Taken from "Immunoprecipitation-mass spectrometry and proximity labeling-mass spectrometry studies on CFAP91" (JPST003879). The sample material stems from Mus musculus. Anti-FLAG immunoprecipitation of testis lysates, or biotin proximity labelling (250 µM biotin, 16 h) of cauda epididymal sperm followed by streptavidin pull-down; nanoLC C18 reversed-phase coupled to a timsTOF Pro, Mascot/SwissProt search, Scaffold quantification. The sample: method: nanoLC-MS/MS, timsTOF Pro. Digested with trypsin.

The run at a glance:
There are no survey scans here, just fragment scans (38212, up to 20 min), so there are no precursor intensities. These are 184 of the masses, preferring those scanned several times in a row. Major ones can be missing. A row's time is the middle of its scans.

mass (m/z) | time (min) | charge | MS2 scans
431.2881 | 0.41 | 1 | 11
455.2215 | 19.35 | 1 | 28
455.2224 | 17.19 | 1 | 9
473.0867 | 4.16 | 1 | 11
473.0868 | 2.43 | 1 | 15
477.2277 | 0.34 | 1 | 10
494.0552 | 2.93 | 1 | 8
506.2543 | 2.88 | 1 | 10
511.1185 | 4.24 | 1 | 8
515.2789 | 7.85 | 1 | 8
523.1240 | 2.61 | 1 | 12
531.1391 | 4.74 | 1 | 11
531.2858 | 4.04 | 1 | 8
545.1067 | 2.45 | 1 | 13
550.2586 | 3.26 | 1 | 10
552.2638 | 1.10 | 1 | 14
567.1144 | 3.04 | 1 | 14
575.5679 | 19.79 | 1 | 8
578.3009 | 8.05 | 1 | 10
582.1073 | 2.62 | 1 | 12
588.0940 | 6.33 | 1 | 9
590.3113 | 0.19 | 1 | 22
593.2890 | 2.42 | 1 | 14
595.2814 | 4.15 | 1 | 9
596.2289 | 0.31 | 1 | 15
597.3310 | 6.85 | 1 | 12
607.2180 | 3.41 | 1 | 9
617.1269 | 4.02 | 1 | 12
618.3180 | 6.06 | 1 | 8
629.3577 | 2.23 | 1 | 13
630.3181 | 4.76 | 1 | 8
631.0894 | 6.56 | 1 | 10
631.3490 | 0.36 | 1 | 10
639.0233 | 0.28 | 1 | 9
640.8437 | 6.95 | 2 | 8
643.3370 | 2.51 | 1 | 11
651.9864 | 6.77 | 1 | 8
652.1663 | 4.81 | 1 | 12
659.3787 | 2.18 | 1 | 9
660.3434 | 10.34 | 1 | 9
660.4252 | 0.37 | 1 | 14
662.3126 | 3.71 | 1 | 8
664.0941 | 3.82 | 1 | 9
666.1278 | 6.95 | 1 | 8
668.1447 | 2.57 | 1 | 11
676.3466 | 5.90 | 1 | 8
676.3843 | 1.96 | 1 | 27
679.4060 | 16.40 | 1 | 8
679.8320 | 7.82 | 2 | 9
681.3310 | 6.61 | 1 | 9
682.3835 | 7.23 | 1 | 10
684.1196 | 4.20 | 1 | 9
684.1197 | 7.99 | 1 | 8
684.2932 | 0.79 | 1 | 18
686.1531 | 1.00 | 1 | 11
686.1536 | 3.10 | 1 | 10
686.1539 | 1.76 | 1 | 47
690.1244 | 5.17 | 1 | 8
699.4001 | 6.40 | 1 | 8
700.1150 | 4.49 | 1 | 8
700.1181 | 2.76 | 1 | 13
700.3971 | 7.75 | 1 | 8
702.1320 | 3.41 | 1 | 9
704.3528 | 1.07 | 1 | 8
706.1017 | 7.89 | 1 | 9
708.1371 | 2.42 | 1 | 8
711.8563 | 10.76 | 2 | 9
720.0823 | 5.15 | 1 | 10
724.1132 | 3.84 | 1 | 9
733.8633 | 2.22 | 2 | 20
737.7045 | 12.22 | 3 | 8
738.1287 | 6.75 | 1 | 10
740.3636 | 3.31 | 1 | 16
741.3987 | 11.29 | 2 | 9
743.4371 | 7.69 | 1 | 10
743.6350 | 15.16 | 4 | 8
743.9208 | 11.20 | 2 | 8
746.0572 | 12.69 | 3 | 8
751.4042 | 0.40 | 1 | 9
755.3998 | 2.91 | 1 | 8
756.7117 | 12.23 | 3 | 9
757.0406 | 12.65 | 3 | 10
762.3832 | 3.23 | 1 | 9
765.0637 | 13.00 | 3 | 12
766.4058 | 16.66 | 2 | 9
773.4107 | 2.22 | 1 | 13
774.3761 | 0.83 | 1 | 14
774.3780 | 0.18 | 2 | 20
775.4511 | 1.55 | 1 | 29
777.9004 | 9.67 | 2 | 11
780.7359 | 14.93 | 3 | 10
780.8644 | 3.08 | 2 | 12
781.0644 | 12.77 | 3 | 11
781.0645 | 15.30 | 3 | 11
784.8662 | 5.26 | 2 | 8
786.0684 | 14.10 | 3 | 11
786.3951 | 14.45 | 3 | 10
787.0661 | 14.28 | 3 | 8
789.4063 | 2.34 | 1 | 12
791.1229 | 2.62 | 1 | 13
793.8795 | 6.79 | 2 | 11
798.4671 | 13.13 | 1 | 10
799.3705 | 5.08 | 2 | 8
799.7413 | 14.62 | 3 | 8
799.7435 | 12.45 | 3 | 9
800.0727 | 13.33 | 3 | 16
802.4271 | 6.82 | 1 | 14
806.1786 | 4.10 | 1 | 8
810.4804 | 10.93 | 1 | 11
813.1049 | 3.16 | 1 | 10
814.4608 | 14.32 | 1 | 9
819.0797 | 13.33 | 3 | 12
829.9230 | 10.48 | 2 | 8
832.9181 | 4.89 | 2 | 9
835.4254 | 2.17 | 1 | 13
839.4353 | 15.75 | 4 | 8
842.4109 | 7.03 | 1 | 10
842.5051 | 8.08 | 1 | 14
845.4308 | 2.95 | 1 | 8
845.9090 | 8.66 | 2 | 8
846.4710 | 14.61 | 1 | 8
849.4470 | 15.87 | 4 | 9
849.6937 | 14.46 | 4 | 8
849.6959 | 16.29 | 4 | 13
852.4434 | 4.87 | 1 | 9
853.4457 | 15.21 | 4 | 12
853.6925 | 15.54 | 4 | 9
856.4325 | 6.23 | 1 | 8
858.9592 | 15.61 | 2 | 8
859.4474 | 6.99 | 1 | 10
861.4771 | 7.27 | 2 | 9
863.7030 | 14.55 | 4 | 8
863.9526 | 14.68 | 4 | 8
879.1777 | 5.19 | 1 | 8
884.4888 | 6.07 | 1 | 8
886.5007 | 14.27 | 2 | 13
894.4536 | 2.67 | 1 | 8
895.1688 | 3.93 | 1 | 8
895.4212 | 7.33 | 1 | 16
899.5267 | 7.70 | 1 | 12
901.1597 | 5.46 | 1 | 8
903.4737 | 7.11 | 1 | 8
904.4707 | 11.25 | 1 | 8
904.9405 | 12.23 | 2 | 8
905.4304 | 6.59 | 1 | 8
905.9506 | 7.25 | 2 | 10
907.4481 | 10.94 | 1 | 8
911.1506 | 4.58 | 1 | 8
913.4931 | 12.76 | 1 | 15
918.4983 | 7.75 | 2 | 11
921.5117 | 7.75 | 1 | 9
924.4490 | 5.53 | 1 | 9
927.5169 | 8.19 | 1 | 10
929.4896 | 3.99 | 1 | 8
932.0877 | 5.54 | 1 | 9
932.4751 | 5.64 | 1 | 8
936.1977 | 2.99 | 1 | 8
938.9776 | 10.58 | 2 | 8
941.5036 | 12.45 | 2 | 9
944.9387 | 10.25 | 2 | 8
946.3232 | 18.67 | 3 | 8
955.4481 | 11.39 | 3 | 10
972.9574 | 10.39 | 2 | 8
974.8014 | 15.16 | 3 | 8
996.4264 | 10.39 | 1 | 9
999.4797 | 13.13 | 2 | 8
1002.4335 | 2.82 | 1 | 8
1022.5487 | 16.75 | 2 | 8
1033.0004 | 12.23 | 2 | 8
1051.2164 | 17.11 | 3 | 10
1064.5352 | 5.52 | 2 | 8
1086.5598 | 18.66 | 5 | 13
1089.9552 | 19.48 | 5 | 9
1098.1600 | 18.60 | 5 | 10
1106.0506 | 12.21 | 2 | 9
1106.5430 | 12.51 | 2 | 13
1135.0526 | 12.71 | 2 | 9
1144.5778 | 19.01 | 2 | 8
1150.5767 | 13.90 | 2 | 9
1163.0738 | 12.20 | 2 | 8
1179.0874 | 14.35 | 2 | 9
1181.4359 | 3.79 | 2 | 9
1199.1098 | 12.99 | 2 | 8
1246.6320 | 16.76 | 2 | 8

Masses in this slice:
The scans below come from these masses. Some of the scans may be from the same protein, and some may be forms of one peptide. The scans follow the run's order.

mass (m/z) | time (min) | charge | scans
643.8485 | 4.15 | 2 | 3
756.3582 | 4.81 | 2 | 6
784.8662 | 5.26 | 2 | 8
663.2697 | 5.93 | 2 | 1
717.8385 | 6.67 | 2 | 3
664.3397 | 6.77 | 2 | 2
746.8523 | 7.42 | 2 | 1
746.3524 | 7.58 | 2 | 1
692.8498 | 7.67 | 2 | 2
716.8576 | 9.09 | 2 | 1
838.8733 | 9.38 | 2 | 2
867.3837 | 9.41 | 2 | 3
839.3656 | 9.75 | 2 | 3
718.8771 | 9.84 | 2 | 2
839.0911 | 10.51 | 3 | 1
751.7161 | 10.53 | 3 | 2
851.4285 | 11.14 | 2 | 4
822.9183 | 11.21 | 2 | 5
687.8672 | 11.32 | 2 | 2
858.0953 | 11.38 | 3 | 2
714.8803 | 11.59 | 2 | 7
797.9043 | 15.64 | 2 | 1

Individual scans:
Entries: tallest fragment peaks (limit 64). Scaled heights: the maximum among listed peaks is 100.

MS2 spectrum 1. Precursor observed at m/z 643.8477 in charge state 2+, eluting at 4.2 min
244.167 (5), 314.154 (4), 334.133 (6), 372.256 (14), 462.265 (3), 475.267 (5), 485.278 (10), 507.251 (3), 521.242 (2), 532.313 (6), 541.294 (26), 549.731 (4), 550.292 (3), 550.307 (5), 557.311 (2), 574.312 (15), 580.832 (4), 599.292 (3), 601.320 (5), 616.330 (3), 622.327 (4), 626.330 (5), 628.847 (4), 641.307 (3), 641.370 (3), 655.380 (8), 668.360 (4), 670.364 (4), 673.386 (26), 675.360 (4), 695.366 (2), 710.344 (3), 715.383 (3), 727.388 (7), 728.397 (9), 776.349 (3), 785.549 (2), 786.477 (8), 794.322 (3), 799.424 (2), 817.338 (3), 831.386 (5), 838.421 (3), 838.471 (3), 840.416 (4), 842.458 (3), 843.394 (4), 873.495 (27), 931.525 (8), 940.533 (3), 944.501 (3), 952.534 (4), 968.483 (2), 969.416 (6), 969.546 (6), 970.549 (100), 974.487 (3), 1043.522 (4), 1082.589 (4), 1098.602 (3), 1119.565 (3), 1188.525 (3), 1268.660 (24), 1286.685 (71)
Hits:
#1 STQPSLVSDKPK | 0.99
Protein: Tetratricopeptide repeat protein 41 (Ttc41, Q692V3)
Labelled peaks:
244.167 y2
372.256 y3
574.312 y5
673.386 y6
786.477 y7
873.495 y8
970.549 y9
1098.602 y10
1043.522 b10
655.380 y6-H2O
952.534 y9-H2O
541.294 y10-NH3^2
695.366 b7-H2O
1286.685 prec

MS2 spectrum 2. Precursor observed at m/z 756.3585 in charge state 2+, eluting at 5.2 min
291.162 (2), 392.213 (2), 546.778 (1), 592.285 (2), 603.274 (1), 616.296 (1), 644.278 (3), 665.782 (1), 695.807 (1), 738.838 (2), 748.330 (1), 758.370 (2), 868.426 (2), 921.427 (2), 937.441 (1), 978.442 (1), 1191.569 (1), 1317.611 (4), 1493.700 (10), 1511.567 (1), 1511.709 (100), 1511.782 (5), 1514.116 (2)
Hits:
#1 HGQGTYLYAETGSK | 0.90
Protein: Radial spoke head 1 homolog (Rsph1, Q8VIG3)
Labelled peaks:
291.162 y3
392.213 y4
592.285 y6
868.426 y8
1317.611 y12
644.278 b6

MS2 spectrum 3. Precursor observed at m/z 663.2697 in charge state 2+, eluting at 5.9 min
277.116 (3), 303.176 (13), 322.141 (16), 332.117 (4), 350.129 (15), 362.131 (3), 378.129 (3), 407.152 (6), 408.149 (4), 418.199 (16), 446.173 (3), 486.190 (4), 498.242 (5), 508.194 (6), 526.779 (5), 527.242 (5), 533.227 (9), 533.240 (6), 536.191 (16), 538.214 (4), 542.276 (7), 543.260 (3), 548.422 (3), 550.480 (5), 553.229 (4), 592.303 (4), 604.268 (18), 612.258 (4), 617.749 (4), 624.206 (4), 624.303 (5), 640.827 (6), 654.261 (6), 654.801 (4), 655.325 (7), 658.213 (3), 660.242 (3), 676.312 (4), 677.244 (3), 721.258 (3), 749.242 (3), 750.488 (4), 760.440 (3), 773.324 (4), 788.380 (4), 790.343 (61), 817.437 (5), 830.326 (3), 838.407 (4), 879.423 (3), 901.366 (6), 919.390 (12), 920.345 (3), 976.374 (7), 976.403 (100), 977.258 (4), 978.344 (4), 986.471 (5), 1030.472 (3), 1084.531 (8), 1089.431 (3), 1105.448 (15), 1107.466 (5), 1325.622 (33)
Hits:
#1 (+57.02)-YEGEWADDQR | 0.90
Protein: Radial spoke head 1 homolog (Rsph1, Q8VIG3)
Labelled peaks:
303.176 y2
418.199 y3
533.227 y4
604.268 y5
790.343 y6
919.390 y7
976.403 y8
1105.448 y9
553.229 y9^2
350.129 b2
407.152 b3
536.191 b4
773.324 y6-NH3
901.366 y7-H2O
332.117 b2-H2O
322.141 a2
654.261 prec-H2O^2

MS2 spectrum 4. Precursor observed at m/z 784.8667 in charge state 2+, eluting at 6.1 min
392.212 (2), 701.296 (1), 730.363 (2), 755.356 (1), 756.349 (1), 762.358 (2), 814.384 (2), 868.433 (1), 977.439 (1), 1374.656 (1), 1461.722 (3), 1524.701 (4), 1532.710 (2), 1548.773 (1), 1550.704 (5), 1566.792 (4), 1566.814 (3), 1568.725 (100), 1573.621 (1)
Hits:
#1 (+57.02)-HGQGTYLYAETGSK | 0.30
#2 H(+57.02)GQGTYLYAETGSK | 0.05
The doubt is over which residue is modified.
Protein: Radial spoke head 1 homolog (Rsph1, Q8VIG3), if the peptide is right
Labelled peaks (first sequence):
392.212 y4
755.356 y7
868.433 y8
1374.656 y13
701.296 b6
814.384 b7
977.439 b8
1568.725 prec

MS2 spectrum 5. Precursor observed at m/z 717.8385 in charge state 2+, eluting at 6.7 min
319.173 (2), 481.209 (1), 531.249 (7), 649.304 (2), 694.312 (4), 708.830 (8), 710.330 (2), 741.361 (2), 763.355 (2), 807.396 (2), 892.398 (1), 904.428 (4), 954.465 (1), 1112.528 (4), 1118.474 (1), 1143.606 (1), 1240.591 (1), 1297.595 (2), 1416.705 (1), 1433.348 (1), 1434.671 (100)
Hits:
#1 HGQGTFIYPDGSR | 0.99
Protein: Radial spoke head 1 homolog (Rsph1, Q8VIG3)
Labelled peaks:
319.173 y3
531.249 y5
694.312 y6
807.396 y7
954.465 y8
1112.528 y10
1240.591 y11
1297.595 y12
649.304 y12^2
481.209 b5
741.361 b7
904.428 b8
708.830 prec-H2O^2
1434.671 prec

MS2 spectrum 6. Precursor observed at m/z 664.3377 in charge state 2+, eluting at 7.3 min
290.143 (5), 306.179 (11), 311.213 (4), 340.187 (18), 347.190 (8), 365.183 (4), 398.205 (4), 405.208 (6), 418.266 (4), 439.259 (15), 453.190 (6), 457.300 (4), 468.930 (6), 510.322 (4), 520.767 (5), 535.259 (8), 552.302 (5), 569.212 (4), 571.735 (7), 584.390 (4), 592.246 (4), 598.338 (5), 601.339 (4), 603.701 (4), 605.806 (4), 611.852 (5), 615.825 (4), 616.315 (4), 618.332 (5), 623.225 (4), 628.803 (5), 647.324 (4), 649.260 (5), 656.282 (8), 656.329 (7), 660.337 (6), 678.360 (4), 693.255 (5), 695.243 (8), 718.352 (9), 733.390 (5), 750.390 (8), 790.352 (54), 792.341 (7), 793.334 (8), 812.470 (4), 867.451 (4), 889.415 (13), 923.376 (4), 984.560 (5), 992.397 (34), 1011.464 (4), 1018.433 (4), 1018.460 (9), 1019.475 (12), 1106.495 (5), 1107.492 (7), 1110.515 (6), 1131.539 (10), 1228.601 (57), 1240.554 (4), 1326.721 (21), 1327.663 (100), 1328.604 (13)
Hits:
#1 VPLEVQEADEAK | 0.99
Protein: Valine--tRNA ligase (Vars1, Q9Z1Q9)
Labelled peaks:
347.190 y3
790.352 y7
889.415 y8
1018.460 y9
1131.539 y10
1228.601 y11
439.259 b4
1110.515 b10
605.806 y11-H2O^2
1327.663 prec

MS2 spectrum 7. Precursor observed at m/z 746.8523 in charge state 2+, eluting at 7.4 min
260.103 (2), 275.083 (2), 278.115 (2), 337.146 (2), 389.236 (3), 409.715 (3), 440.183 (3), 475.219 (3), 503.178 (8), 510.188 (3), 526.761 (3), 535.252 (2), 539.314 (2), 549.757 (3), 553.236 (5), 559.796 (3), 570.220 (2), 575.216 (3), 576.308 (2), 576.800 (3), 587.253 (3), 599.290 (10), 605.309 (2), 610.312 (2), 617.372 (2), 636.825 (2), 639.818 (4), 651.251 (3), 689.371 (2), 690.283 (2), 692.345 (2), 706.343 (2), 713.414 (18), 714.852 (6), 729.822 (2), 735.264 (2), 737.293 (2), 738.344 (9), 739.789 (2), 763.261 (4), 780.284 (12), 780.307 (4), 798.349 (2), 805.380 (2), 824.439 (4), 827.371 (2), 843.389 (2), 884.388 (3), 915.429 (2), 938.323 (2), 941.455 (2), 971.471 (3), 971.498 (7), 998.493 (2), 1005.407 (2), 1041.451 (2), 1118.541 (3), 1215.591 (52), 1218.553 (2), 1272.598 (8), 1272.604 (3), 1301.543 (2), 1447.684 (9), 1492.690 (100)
Hits:
#1 (+57.02)-YGPM(+15.99)EEPQVIEK | 0.85
Protein: Phospholipid hydroperoxide glutathione peroxidase GPX4 (Gpx4, O70325)
Labelled peaks:
389.236 y3
713.414 y6
971.498 y8
1118.541 y9
1215.591 y10
1272.604 y11
278.115 b2
651.251 b5
780.284 b6
1005.407 b8
824.439 y7-H2O
599.290 y10-H2O^2
260.103 b2-H2O
714.852 prec-CH4SO^2
738.344 prec-NH3^2
1492.690 prec
503.178 internal-PM(+15.99)EE

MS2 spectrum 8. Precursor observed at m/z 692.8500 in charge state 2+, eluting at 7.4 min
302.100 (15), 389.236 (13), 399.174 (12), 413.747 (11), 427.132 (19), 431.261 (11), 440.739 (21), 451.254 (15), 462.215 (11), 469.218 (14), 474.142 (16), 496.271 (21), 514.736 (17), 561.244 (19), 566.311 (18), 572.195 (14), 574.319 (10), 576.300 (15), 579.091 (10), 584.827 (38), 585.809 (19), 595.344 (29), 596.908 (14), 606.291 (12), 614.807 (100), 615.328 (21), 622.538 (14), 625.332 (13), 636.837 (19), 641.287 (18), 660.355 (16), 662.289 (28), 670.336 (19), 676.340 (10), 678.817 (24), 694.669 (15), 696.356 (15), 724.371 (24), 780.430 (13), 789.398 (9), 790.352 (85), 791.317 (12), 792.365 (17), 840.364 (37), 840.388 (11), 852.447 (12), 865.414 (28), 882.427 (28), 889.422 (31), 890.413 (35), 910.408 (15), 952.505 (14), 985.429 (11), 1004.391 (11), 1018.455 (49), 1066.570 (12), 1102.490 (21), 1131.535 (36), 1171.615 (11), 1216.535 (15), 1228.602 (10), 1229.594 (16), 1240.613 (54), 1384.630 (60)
Relative to scan 6, the neutral mass is about 57.02 Da heavier. The peaks in common include scan 6's y7, y8, y9, y10 and y11.
Hits:
#1 (+57.02)-VPLEVQEADEAK | 0.80
Protein: Valine--tRNA ligase (Vars1, Q9Z1Q9), if the peptide is right
Labelled peaks:
462.215 y4
662.289 y6
790.352 y7
889.422 y8
1018.455 y9
1131.535 y10
1228.602 y11
614.807 y11^2
496.271 b4
595.344 b5
852.447 b7
606.291 y11-NH3^2

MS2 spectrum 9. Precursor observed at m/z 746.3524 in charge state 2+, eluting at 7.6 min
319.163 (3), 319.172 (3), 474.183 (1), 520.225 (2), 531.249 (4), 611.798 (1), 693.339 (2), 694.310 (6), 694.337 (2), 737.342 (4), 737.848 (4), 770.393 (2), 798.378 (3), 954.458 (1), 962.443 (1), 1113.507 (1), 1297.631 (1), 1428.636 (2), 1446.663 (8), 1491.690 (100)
Hits:
#1 (+57.02)-HGQGTFIYPDGSR | 0.30
#2 H(+57.02)GQGTFIYPDGSR | 0.05
The doubt is over which residue is modified.
Protein: Radial spoke head 1 homolog (Rsph1, Q8VIG3), if the peptide is right
Labelled peaks (first sequence):
319.172 y3
531.249 y5
694.310 y6
954.458 y8
1297.631 y12
798.378 b7
611.798 y11-H2O^2
520.225 b5-H2O
770.393 a7
737.342 prec-H2O^2
737.848 prec-NH3^2
1491.690 prec

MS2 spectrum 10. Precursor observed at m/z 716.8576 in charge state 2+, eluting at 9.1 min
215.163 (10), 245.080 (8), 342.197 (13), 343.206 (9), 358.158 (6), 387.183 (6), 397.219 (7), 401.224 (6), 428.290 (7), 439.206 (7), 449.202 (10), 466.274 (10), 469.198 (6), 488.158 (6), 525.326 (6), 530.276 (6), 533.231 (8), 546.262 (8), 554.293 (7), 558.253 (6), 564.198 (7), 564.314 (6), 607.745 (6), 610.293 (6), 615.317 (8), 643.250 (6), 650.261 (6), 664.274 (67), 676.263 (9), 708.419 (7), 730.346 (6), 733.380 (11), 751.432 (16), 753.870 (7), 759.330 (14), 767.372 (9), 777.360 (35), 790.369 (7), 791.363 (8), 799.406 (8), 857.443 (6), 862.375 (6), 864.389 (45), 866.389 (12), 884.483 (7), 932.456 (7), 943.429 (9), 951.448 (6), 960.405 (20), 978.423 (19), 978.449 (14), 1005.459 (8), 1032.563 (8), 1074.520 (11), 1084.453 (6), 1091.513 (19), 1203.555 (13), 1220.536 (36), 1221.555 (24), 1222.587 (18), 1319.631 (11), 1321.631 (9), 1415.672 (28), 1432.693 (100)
Hits:
#1 IVELNSIGDEDTK | 0.99
Protein: Tetratricopeptide repeat protein 41 (Ttc41, Q692V3)
Labelled peaks:
664.274 y6
777.360 y7
864.389 y8
978.449 y9
1091.513 y10
546.262 y10^2
1319.631 y12
342.197 b3
751.432 b7-H2O

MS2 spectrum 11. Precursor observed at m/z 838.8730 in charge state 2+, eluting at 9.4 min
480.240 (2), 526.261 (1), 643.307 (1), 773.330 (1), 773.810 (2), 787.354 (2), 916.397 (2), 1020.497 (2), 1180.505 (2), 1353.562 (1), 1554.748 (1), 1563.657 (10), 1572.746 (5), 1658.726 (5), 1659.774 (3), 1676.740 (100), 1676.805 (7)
Hits:
#1 LPNGDTYEGSYEFGK | 0.90
Protein: Radial spoke head 1 homolog (Rsph1, Q8VIG3)
Labelled peaks:
480.240 y4
643.307 y5
787.354 y7
916.397 y8
1180.505 y10
1563.657 y14
773.330 y14-H2O^2
773.810 y14-NH3^2
1676.740 prec

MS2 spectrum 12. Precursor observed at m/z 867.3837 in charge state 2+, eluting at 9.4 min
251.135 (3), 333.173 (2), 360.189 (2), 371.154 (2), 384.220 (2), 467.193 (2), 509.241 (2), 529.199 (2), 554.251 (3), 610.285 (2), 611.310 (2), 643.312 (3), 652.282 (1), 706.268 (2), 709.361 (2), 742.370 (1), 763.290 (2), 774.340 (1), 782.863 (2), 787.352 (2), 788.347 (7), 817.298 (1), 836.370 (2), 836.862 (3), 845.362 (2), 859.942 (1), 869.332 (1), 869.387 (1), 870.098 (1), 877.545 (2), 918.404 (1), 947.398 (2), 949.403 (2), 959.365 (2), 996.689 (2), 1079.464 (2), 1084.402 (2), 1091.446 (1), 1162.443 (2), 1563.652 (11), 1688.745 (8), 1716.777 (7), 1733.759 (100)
Hits:
#1 (+57.02)-LPNGDTYEGSYEFGK | 0.40
Protein: Radial spoke head 1 homolog (Rsph1, Q8VIG3), if the peptide is right
Labelled peaks:
643.312 y5
787.352 y7
1079.464 y9
1563.652 y14
554.251 b5
947.398 b8
1091.446 b10

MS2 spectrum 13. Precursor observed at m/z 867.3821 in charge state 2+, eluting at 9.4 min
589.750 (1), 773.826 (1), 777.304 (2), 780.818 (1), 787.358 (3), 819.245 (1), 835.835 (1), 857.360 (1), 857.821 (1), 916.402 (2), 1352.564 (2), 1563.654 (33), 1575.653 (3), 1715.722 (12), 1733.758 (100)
Hits:
#1 (+57.02)-LPNGDTYEGSYEFGK | 0.40
Protein: Radial spoke head 1 homolog (Rsph1, Q8VIG3), if the peptide is right
Labelled peaks:
787.358 y7
916.402 y8
1352.564 y12
1563.654 y14
773.826 y14-NH3^2
1733.758 prec

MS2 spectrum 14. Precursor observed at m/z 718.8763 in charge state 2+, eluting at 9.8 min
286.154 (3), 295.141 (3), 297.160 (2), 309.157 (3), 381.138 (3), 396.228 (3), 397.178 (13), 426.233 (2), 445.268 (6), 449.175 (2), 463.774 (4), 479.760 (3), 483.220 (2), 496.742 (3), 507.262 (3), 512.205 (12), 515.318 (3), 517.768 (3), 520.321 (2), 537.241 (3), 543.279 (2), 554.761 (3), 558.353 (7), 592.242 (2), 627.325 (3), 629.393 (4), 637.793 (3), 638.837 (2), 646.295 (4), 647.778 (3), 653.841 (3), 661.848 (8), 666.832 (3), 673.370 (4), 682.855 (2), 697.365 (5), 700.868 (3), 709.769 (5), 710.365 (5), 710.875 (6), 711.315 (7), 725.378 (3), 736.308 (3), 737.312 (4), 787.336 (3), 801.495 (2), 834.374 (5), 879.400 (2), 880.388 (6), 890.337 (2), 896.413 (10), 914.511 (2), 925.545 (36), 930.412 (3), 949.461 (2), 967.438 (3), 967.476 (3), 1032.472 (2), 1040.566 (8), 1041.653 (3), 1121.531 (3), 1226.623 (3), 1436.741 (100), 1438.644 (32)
Hits:
#1 (+57.02)-GPGQDPQAALGALGK | 0.90
Protein: Valine--tRNA ligase (Vars1, Q9Z1Q9)
Labelled peaks:
445.268 y5
558.353 y6
629.393 y7
925.545 y10
1040.566 y11
661.848 y14^2
397.178 b4
512.205 b5
737.312 b7
879.400 b9
592.242 b6-NH3
1032.472 b11-NH3
710.365 prec-NH3^2
1436.741 prec

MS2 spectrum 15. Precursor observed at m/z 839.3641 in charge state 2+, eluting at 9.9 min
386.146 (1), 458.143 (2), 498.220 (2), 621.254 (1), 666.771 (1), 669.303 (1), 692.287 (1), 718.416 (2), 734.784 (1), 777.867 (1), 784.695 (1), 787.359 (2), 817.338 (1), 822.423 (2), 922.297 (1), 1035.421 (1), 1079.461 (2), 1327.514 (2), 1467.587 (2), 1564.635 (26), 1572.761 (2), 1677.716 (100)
Hits:
#1 LPN(+0.98)GDTYEGSYEFGK | 0.95
Protein: Radial spoke head 1 homolog (Rsph1, Q8VIG3)
Labelled peaks:
787.359 y7
1079.461 y9
1467.587 y13
1564.635 y14
498.220 b5
1035.421 b10
1327.514 b12
1677.716 prec

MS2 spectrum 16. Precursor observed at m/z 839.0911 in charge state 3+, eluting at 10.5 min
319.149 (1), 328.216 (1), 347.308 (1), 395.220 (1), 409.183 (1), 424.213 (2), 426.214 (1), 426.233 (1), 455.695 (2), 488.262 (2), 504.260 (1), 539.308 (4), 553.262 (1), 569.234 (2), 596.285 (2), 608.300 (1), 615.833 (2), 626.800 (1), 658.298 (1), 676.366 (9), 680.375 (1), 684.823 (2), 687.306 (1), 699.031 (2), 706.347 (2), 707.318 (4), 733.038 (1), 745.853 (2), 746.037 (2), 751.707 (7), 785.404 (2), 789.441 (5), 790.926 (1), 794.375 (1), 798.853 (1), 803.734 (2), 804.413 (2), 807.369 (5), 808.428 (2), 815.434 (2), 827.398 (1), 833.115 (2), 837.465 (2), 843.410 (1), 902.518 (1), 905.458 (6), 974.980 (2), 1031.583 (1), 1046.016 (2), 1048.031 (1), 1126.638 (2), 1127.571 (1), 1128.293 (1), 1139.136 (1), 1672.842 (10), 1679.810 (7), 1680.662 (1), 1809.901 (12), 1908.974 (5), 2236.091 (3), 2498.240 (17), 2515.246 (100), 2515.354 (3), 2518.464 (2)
Hits:
#1 YVGTWVHGQQEGAAELIHLNHR | 0.99
Protein: Radial spoke head 1 homolog (Rsph1, Q8VIG3)
Labelled peaks:
426.214 y3
539.308 y4
676.366 y5
789.441 y6
395.220 y6^2
902.518 y7
1031.583 y8
615.833 y11^2
808.428 y14^2
1672.842 y15
1809.901 y16
905.458 y16^2
1908.974 y17
1048.031 y18^2
751.707 y20^3
706.347 b6
843.410 b7
707.318 b13^2
807.369 b15^2
2236.091 y20-NH3
798.853 b15-NH3^2
2515.246 prec

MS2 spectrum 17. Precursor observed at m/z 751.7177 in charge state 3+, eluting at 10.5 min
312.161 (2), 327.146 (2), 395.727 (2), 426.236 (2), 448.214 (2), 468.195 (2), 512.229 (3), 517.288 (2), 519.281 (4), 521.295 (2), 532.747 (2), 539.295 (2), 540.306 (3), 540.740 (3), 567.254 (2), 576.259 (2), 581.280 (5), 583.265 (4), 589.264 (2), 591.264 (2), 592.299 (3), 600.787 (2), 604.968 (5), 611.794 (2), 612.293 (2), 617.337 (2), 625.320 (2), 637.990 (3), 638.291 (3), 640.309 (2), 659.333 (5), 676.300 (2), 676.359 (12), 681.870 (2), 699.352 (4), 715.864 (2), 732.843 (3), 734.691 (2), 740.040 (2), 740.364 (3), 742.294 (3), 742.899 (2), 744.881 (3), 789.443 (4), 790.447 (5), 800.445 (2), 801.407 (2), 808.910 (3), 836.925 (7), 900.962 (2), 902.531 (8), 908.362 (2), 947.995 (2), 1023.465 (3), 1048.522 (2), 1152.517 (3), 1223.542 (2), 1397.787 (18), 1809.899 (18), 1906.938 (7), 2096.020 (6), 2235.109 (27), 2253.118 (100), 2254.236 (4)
Against scan 16, the neutral mass is about 262.12 Da lighter. Shared peaks include scan 16's y4, y5, y6, y7 and y16. Moved by the same mass, divided by the ion's charge: scan 16's b7 to 581.280 (b5 here), b13^2 to 576.259 (b11^2 here), b15^2 to 676.300 (b13^2 here).
Hits:
#1 GTWVHGQQEGAAELIHLNHR | 0.90
Protein: Radial spoke head 1 homolog (Rsph1, Q8VIG3)
Labelled peaks:
539.295 y4
676.359 y5
789.443 y6
902.531 y7
836.925 y15^2
1809.899 y16
581.280 b5
638.291 b6
1023.465 b9
512.229 b9^2
540.740 b10^2
576.259 b11^2
676.300 b13^2
732.843 b14^2
659.333 y5-NH3
327.146 b3-H2O
567.254 b11-H2O^2
2253.118 prec

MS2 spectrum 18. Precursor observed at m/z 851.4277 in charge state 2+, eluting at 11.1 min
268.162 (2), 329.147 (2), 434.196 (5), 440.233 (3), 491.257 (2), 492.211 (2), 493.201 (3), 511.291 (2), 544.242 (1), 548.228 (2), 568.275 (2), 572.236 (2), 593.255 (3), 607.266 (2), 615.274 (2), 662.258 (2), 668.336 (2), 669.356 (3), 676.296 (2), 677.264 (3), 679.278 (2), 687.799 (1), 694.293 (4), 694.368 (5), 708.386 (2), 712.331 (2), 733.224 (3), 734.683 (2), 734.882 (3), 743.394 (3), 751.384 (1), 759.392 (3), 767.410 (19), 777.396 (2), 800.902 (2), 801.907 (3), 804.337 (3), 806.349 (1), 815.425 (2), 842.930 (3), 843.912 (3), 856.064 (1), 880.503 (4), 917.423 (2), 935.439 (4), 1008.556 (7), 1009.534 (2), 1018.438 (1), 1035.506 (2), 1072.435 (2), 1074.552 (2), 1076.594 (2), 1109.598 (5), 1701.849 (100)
Hits:
#1 TDVNYTQLVDLH(+57.02)AR | 0.70
Protein: Phospholipid hydroperoxide glutathione peroxidase GPX4 (Gpx4, O70325), if the peptide is right
Labelled peaks:
440.233 y3
668.336 y5
767.410 y6
880.503 y7
1008.556 y8
1109.598 y9
743.394 y12^2
800.902 y13^2
593.255 b5
694.293 b6
935.439 b8
734.882 y12-NH3^2
676.296 b6-H2O
677.264 b6-NH3
804.337 b7-H2O
917.423 b8-H2O
842.930 prec-NH3^2
1701.849 prec

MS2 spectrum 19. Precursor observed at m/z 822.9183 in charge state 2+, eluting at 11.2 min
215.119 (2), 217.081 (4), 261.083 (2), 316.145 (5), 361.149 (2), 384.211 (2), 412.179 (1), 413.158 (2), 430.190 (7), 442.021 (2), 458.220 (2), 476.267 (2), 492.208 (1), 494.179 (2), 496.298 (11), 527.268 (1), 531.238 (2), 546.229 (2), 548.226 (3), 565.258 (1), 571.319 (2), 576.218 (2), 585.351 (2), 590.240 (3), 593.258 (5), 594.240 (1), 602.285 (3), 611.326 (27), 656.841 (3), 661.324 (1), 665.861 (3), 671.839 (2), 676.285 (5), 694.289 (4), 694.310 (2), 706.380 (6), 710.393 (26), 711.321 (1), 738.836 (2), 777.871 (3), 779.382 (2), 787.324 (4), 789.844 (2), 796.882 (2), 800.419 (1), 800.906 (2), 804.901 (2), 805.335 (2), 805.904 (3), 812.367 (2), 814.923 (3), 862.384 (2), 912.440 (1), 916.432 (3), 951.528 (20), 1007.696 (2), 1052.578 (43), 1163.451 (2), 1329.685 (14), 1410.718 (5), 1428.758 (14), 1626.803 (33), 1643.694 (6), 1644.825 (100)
Hits:
#1 TDVNYTQLVDLHAR | 0.99
Protein: Phospholipid hydroperoxide glutathione peroxidase GPX4 (Gpx4, O70325)
Labelled peaks:
496.298 y4
611.326 y5
710.393 y6
951.528 y8
476.267 y8^2
1052.578 y9
1329.685 y11
1428.758 y12
217.081 b2
316.145 b3
430.190 b4
593.258 b5
694.310 b6
656.841 y11-NH3^2
706.380 y12-NH3^2
412.179 b4-H2O
676.285 b6-H2O
805.335 b7-NH3
565.258 a5
1644.825 prec
492.208 internal-DVNY

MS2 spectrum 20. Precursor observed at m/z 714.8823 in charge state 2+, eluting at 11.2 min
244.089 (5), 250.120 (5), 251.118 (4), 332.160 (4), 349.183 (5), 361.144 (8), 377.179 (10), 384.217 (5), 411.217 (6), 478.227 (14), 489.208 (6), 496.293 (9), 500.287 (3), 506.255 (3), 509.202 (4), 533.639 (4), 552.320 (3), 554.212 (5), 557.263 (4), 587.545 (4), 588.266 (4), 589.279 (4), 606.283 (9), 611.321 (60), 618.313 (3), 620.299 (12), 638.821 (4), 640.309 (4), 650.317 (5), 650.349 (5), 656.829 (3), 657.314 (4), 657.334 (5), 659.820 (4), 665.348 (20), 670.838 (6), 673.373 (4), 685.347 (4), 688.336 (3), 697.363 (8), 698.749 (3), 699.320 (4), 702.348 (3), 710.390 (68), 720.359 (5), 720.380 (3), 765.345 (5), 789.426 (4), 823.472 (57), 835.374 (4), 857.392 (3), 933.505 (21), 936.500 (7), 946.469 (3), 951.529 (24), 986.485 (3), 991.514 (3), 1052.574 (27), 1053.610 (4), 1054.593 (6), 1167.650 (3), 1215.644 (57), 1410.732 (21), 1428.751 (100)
Compared with scan 19, this peptide measures about 216.07 Da lighter. The peaks in common include that scan's y4, y5, y6, y8 and y9. Moved by the same mass: that scan's b5 to 377.179 (b3 here), b6 to 478.227 (b4 here).
Hits:
#1 VNYTQLVDLHAR | 0.99
Protein: Phospholipid hydroperoxide glutathione peroxidase GPX4 (Gpx4, O70325)
Labelled peaks:
496.293 y4
611.321 y5
710.390 y6
823.472 y7
951.529 y8
1052.574 y9
1215.644 y10
665.348 y11^2
377.179 b3
478.227 b4
606.283 b5
656.829 y11-NH3^2
349.183 a3
1428.751 prec
506.255 internal-YTQL
657.334 y11-NH3^2 iso1

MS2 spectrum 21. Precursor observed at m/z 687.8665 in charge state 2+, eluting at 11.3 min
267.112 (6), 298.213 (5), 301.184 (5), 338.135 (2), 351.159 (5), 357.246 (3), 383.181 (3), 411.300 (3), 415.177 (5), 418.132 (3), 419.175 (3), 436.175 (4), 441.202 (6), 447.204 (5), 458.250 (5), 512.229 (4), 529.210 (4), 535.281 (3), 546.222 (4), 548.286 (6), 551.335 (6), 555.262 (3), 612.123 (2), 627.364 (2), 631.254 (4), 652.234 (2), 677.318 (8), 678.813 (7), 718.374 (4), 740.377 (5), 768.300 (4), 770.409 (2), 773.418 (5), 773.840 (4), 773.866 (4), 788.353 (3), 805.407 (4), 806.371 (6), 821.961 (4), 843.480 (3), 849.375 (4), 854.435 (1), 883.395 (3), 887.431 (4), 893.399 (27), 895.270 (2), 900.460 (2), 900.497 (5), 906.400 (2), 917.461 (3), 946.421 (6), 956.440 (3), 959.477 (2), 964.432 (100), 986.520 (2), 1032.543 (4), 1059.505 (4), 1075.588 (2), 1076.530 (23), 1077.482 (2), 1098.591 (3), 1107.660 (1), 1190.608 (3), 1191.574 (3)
Hits:
#1 LAIIASELQEC(+57.02)K | 0.99
Protein: Tetratricopeptide repeat protein 41 (Ttc41, Q692V3)
Labelled peaks:
677.318 y5
806.371 y6
893.399 y7
447.204 y7^2
964.432 y8
1190.608 y10
298.213 b3
411.300 b4
788.353 y6-H2O
946.421 y8-H2O
1059.505 y9-H2O

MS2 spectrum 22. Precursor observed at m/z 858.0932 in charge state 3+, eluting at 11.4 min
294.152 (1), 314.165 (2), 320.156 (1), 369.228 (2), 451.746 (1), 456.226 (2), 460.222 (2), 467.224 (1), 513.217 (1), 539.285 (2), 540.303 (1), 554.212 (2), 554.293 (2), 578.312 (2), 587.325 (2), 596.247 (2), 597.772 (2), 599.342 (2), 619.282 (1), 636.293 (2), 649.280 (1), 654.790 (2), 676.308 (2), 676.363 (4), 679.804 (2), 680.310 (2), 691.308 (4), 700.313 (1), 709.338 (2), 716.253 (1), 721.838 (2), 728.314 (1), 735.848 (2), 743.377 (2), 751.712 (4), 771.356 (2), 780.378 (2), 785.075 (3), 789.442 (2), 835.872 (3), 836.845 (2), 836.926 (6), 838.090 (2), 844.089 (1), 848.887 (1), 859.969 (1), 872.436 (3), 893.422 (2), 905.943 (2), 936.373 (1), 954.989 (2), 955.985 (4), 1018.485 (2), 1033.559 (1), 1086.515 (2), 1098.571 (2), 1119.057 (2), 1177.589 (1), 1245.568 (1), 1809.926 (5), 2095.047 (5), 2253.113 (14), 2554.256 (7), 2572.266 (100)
Compared with scan 16, this peptide measures about 57.01 Da heavier. Recurring here: that scan's y5, y6, y16 and y20^3. Moved by the same mass, divided by the ion's charge: scan 16's b15^2 to 835.872, y14^2 to 836.926 (y15^2 here).
Hits:
#1 (+57.02)-YVGTWVHGQQEGAAELIHLNHR | 0.60
Protein: Radial spoke head 1 homolog (Rsph1, Q8VIG3), if the peptide is right
Labelled peaks:
676.363 y5
789.442 y6
587.325 y10^2
836.926 y15^2
1809.926 y16
954.989 y17^2
2095.047 y18
1098.571 y19^2
2253.113 y20
751.712 y20^3
320.156 b2
700.313 b12^2
735.848 b13^2
771.356 b14^2
835.872 b15^2
578.312 y10-H2O^2
460.222 b4-H2O
691.308 b12-H2O^2
2572.266 prec
294.152 internal-VHG

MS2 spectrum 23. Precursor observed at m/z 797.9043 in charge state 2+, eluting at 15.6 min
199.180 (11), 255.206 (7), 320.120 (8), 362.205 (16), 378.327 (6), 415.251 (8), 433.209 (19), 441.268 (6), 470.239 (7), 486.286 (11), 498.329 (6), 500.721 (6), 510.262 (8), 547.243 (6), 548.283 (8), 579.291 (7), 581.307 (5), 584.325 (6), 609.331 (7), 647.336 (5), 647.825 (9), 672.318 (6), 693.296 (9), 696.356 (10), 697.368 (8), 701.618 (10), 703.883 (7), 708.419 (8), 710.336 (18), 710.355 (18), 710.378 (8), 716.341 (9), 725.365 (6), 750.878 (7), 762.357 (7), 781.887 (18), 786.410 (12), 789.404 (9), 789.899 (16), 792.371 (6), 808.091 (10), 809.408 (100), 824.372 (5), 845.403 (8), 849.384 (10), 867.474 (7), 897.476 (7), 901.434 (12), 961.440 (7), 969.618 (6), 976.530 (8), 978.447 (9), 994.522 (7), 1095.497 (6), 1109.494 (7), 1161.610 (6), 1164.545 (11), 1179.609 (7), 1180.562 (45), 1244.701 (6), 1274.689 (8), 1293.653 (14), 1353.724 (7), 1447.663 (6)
Hits:
#1 STLIANWVSNFQSK | 0.90
Protein: Tetratricopeptide repeat protein 41 (Ttc41, Q692V3)
Labelled peaks:
362.205 y3
710.355 y6
809.408 y7
1180.562 y10
1293.653 y11
647.336 y11^2
703.883 y12^2
415.251 b4
486.286 b5
786.410 b7
792.371 y7-NH3
978.447 y8-NH3
867.474 b8-H2O
789.404 prec-NH3^2
789.899 prec-NH3^2 iso1

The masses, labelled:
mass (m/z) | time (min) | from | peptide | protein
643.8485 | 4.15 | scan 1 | STQPSLVSDKPK | Ttc41
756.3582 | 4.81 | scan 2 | HGQGTYLYAETGSK | Rsph1
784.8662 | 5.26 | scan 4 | (+57.02)-HGQGTYLYAETGSK (only a guess) | Rsph1, if the peptide is right
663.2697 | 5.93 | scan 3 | (+57.02)-YEGEWADDQR | Rsph1
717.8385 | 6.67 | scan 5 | HGQGTFIYPDGSR | Rsph1
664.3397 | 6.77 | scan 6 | VPLEVQEADEAK | Vars1
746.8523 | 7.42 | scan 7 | (+57.02)-YGPM(+15.99)EEPQVIEK | Gpx4
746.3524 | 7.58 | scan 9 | (+57.02)-HGQGTFIYPDGSR (only a guess) | Rsph1, if the peptide is right
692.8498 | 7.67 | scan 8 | (+57.02)-VPLEVQEADEAK (uncertain) | Vars1, if the peptide is right
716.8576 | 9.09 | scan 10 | IVELNSIGDEDTK | Ttc41
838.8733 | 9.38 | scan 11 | LPNGDTYEGSYEFGK | Rsph1
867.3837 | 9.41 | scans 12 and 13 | (+57.02)-LPNGDTYEGSYEFGK (only a guess) | Rsph1, if the peptide is right
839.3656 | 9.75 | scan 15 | LPN(+0.98)GDTYEGSYEFGK | Rsph1
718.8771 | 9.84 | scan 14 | (+57.02)-GPGQDPQAALGALGK | Vars1
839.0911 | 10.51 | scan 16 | YVGTWVHGQQEGAAELIHLNHR | Rsph1
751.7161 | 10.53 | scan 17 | GTWVHGQQEGAAELIHLNHR | Rsph1
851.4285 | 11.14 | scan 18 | TDVNYTQLVDLH(+57.02)AR (uncertain) | Gpx4, if the peptide is right
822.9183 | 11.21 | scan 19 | TDVNYTQLVDLHAR | Gpx4
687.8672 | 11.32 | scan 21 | LAIIASELQEC(+57.02)K | Ttc41
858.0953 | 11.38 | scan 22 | (+57.02)-YVGTWVHGQQEGAAELIHLNHR (uncertain) | Rsph1, if the peptide is right
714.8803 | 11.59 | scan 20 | VNYTQLVDLHAR | Gpx4
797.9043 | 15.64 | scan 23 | STLIANWVSNFQSK | Ttc41

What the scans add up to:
- Scans 1, 10, 21 and 23: 4 peptides of Tetratricopeptide repeat protein 41 (Ttc41, Q692V3). These scans cover residues 350-363, 492-504, 538-549 and 1163-1174 of its 1318 residues.
- Scans 2, 3, 5, 11, 15, 16 and 17: 6 peptides of Radial spoke head 1 homolog (Rsph1, Q8VIG3). These scans cover residues 38-52, 77-99 and 123-158 of its 301 residues. Scans 4, 9, 12, 13 and 22 may belong here too.
- Scans 6 and 14: 2 peptides of Valine--tRNA ligase (Vars1, Q9Z1Q9). These scans cover residues 123-137 and 1230-1241 of its 1263 residues. Scan 8 may belong here too.
- Scans 7, 19 and 20: 3 peptides of Phospholipid hydroperoxide glutathione peroxidase GPX4 (Gpx4, O70325). These scans cover residues 76-89 and 180-191 of its 197 residues. Scan 18 may belong here too.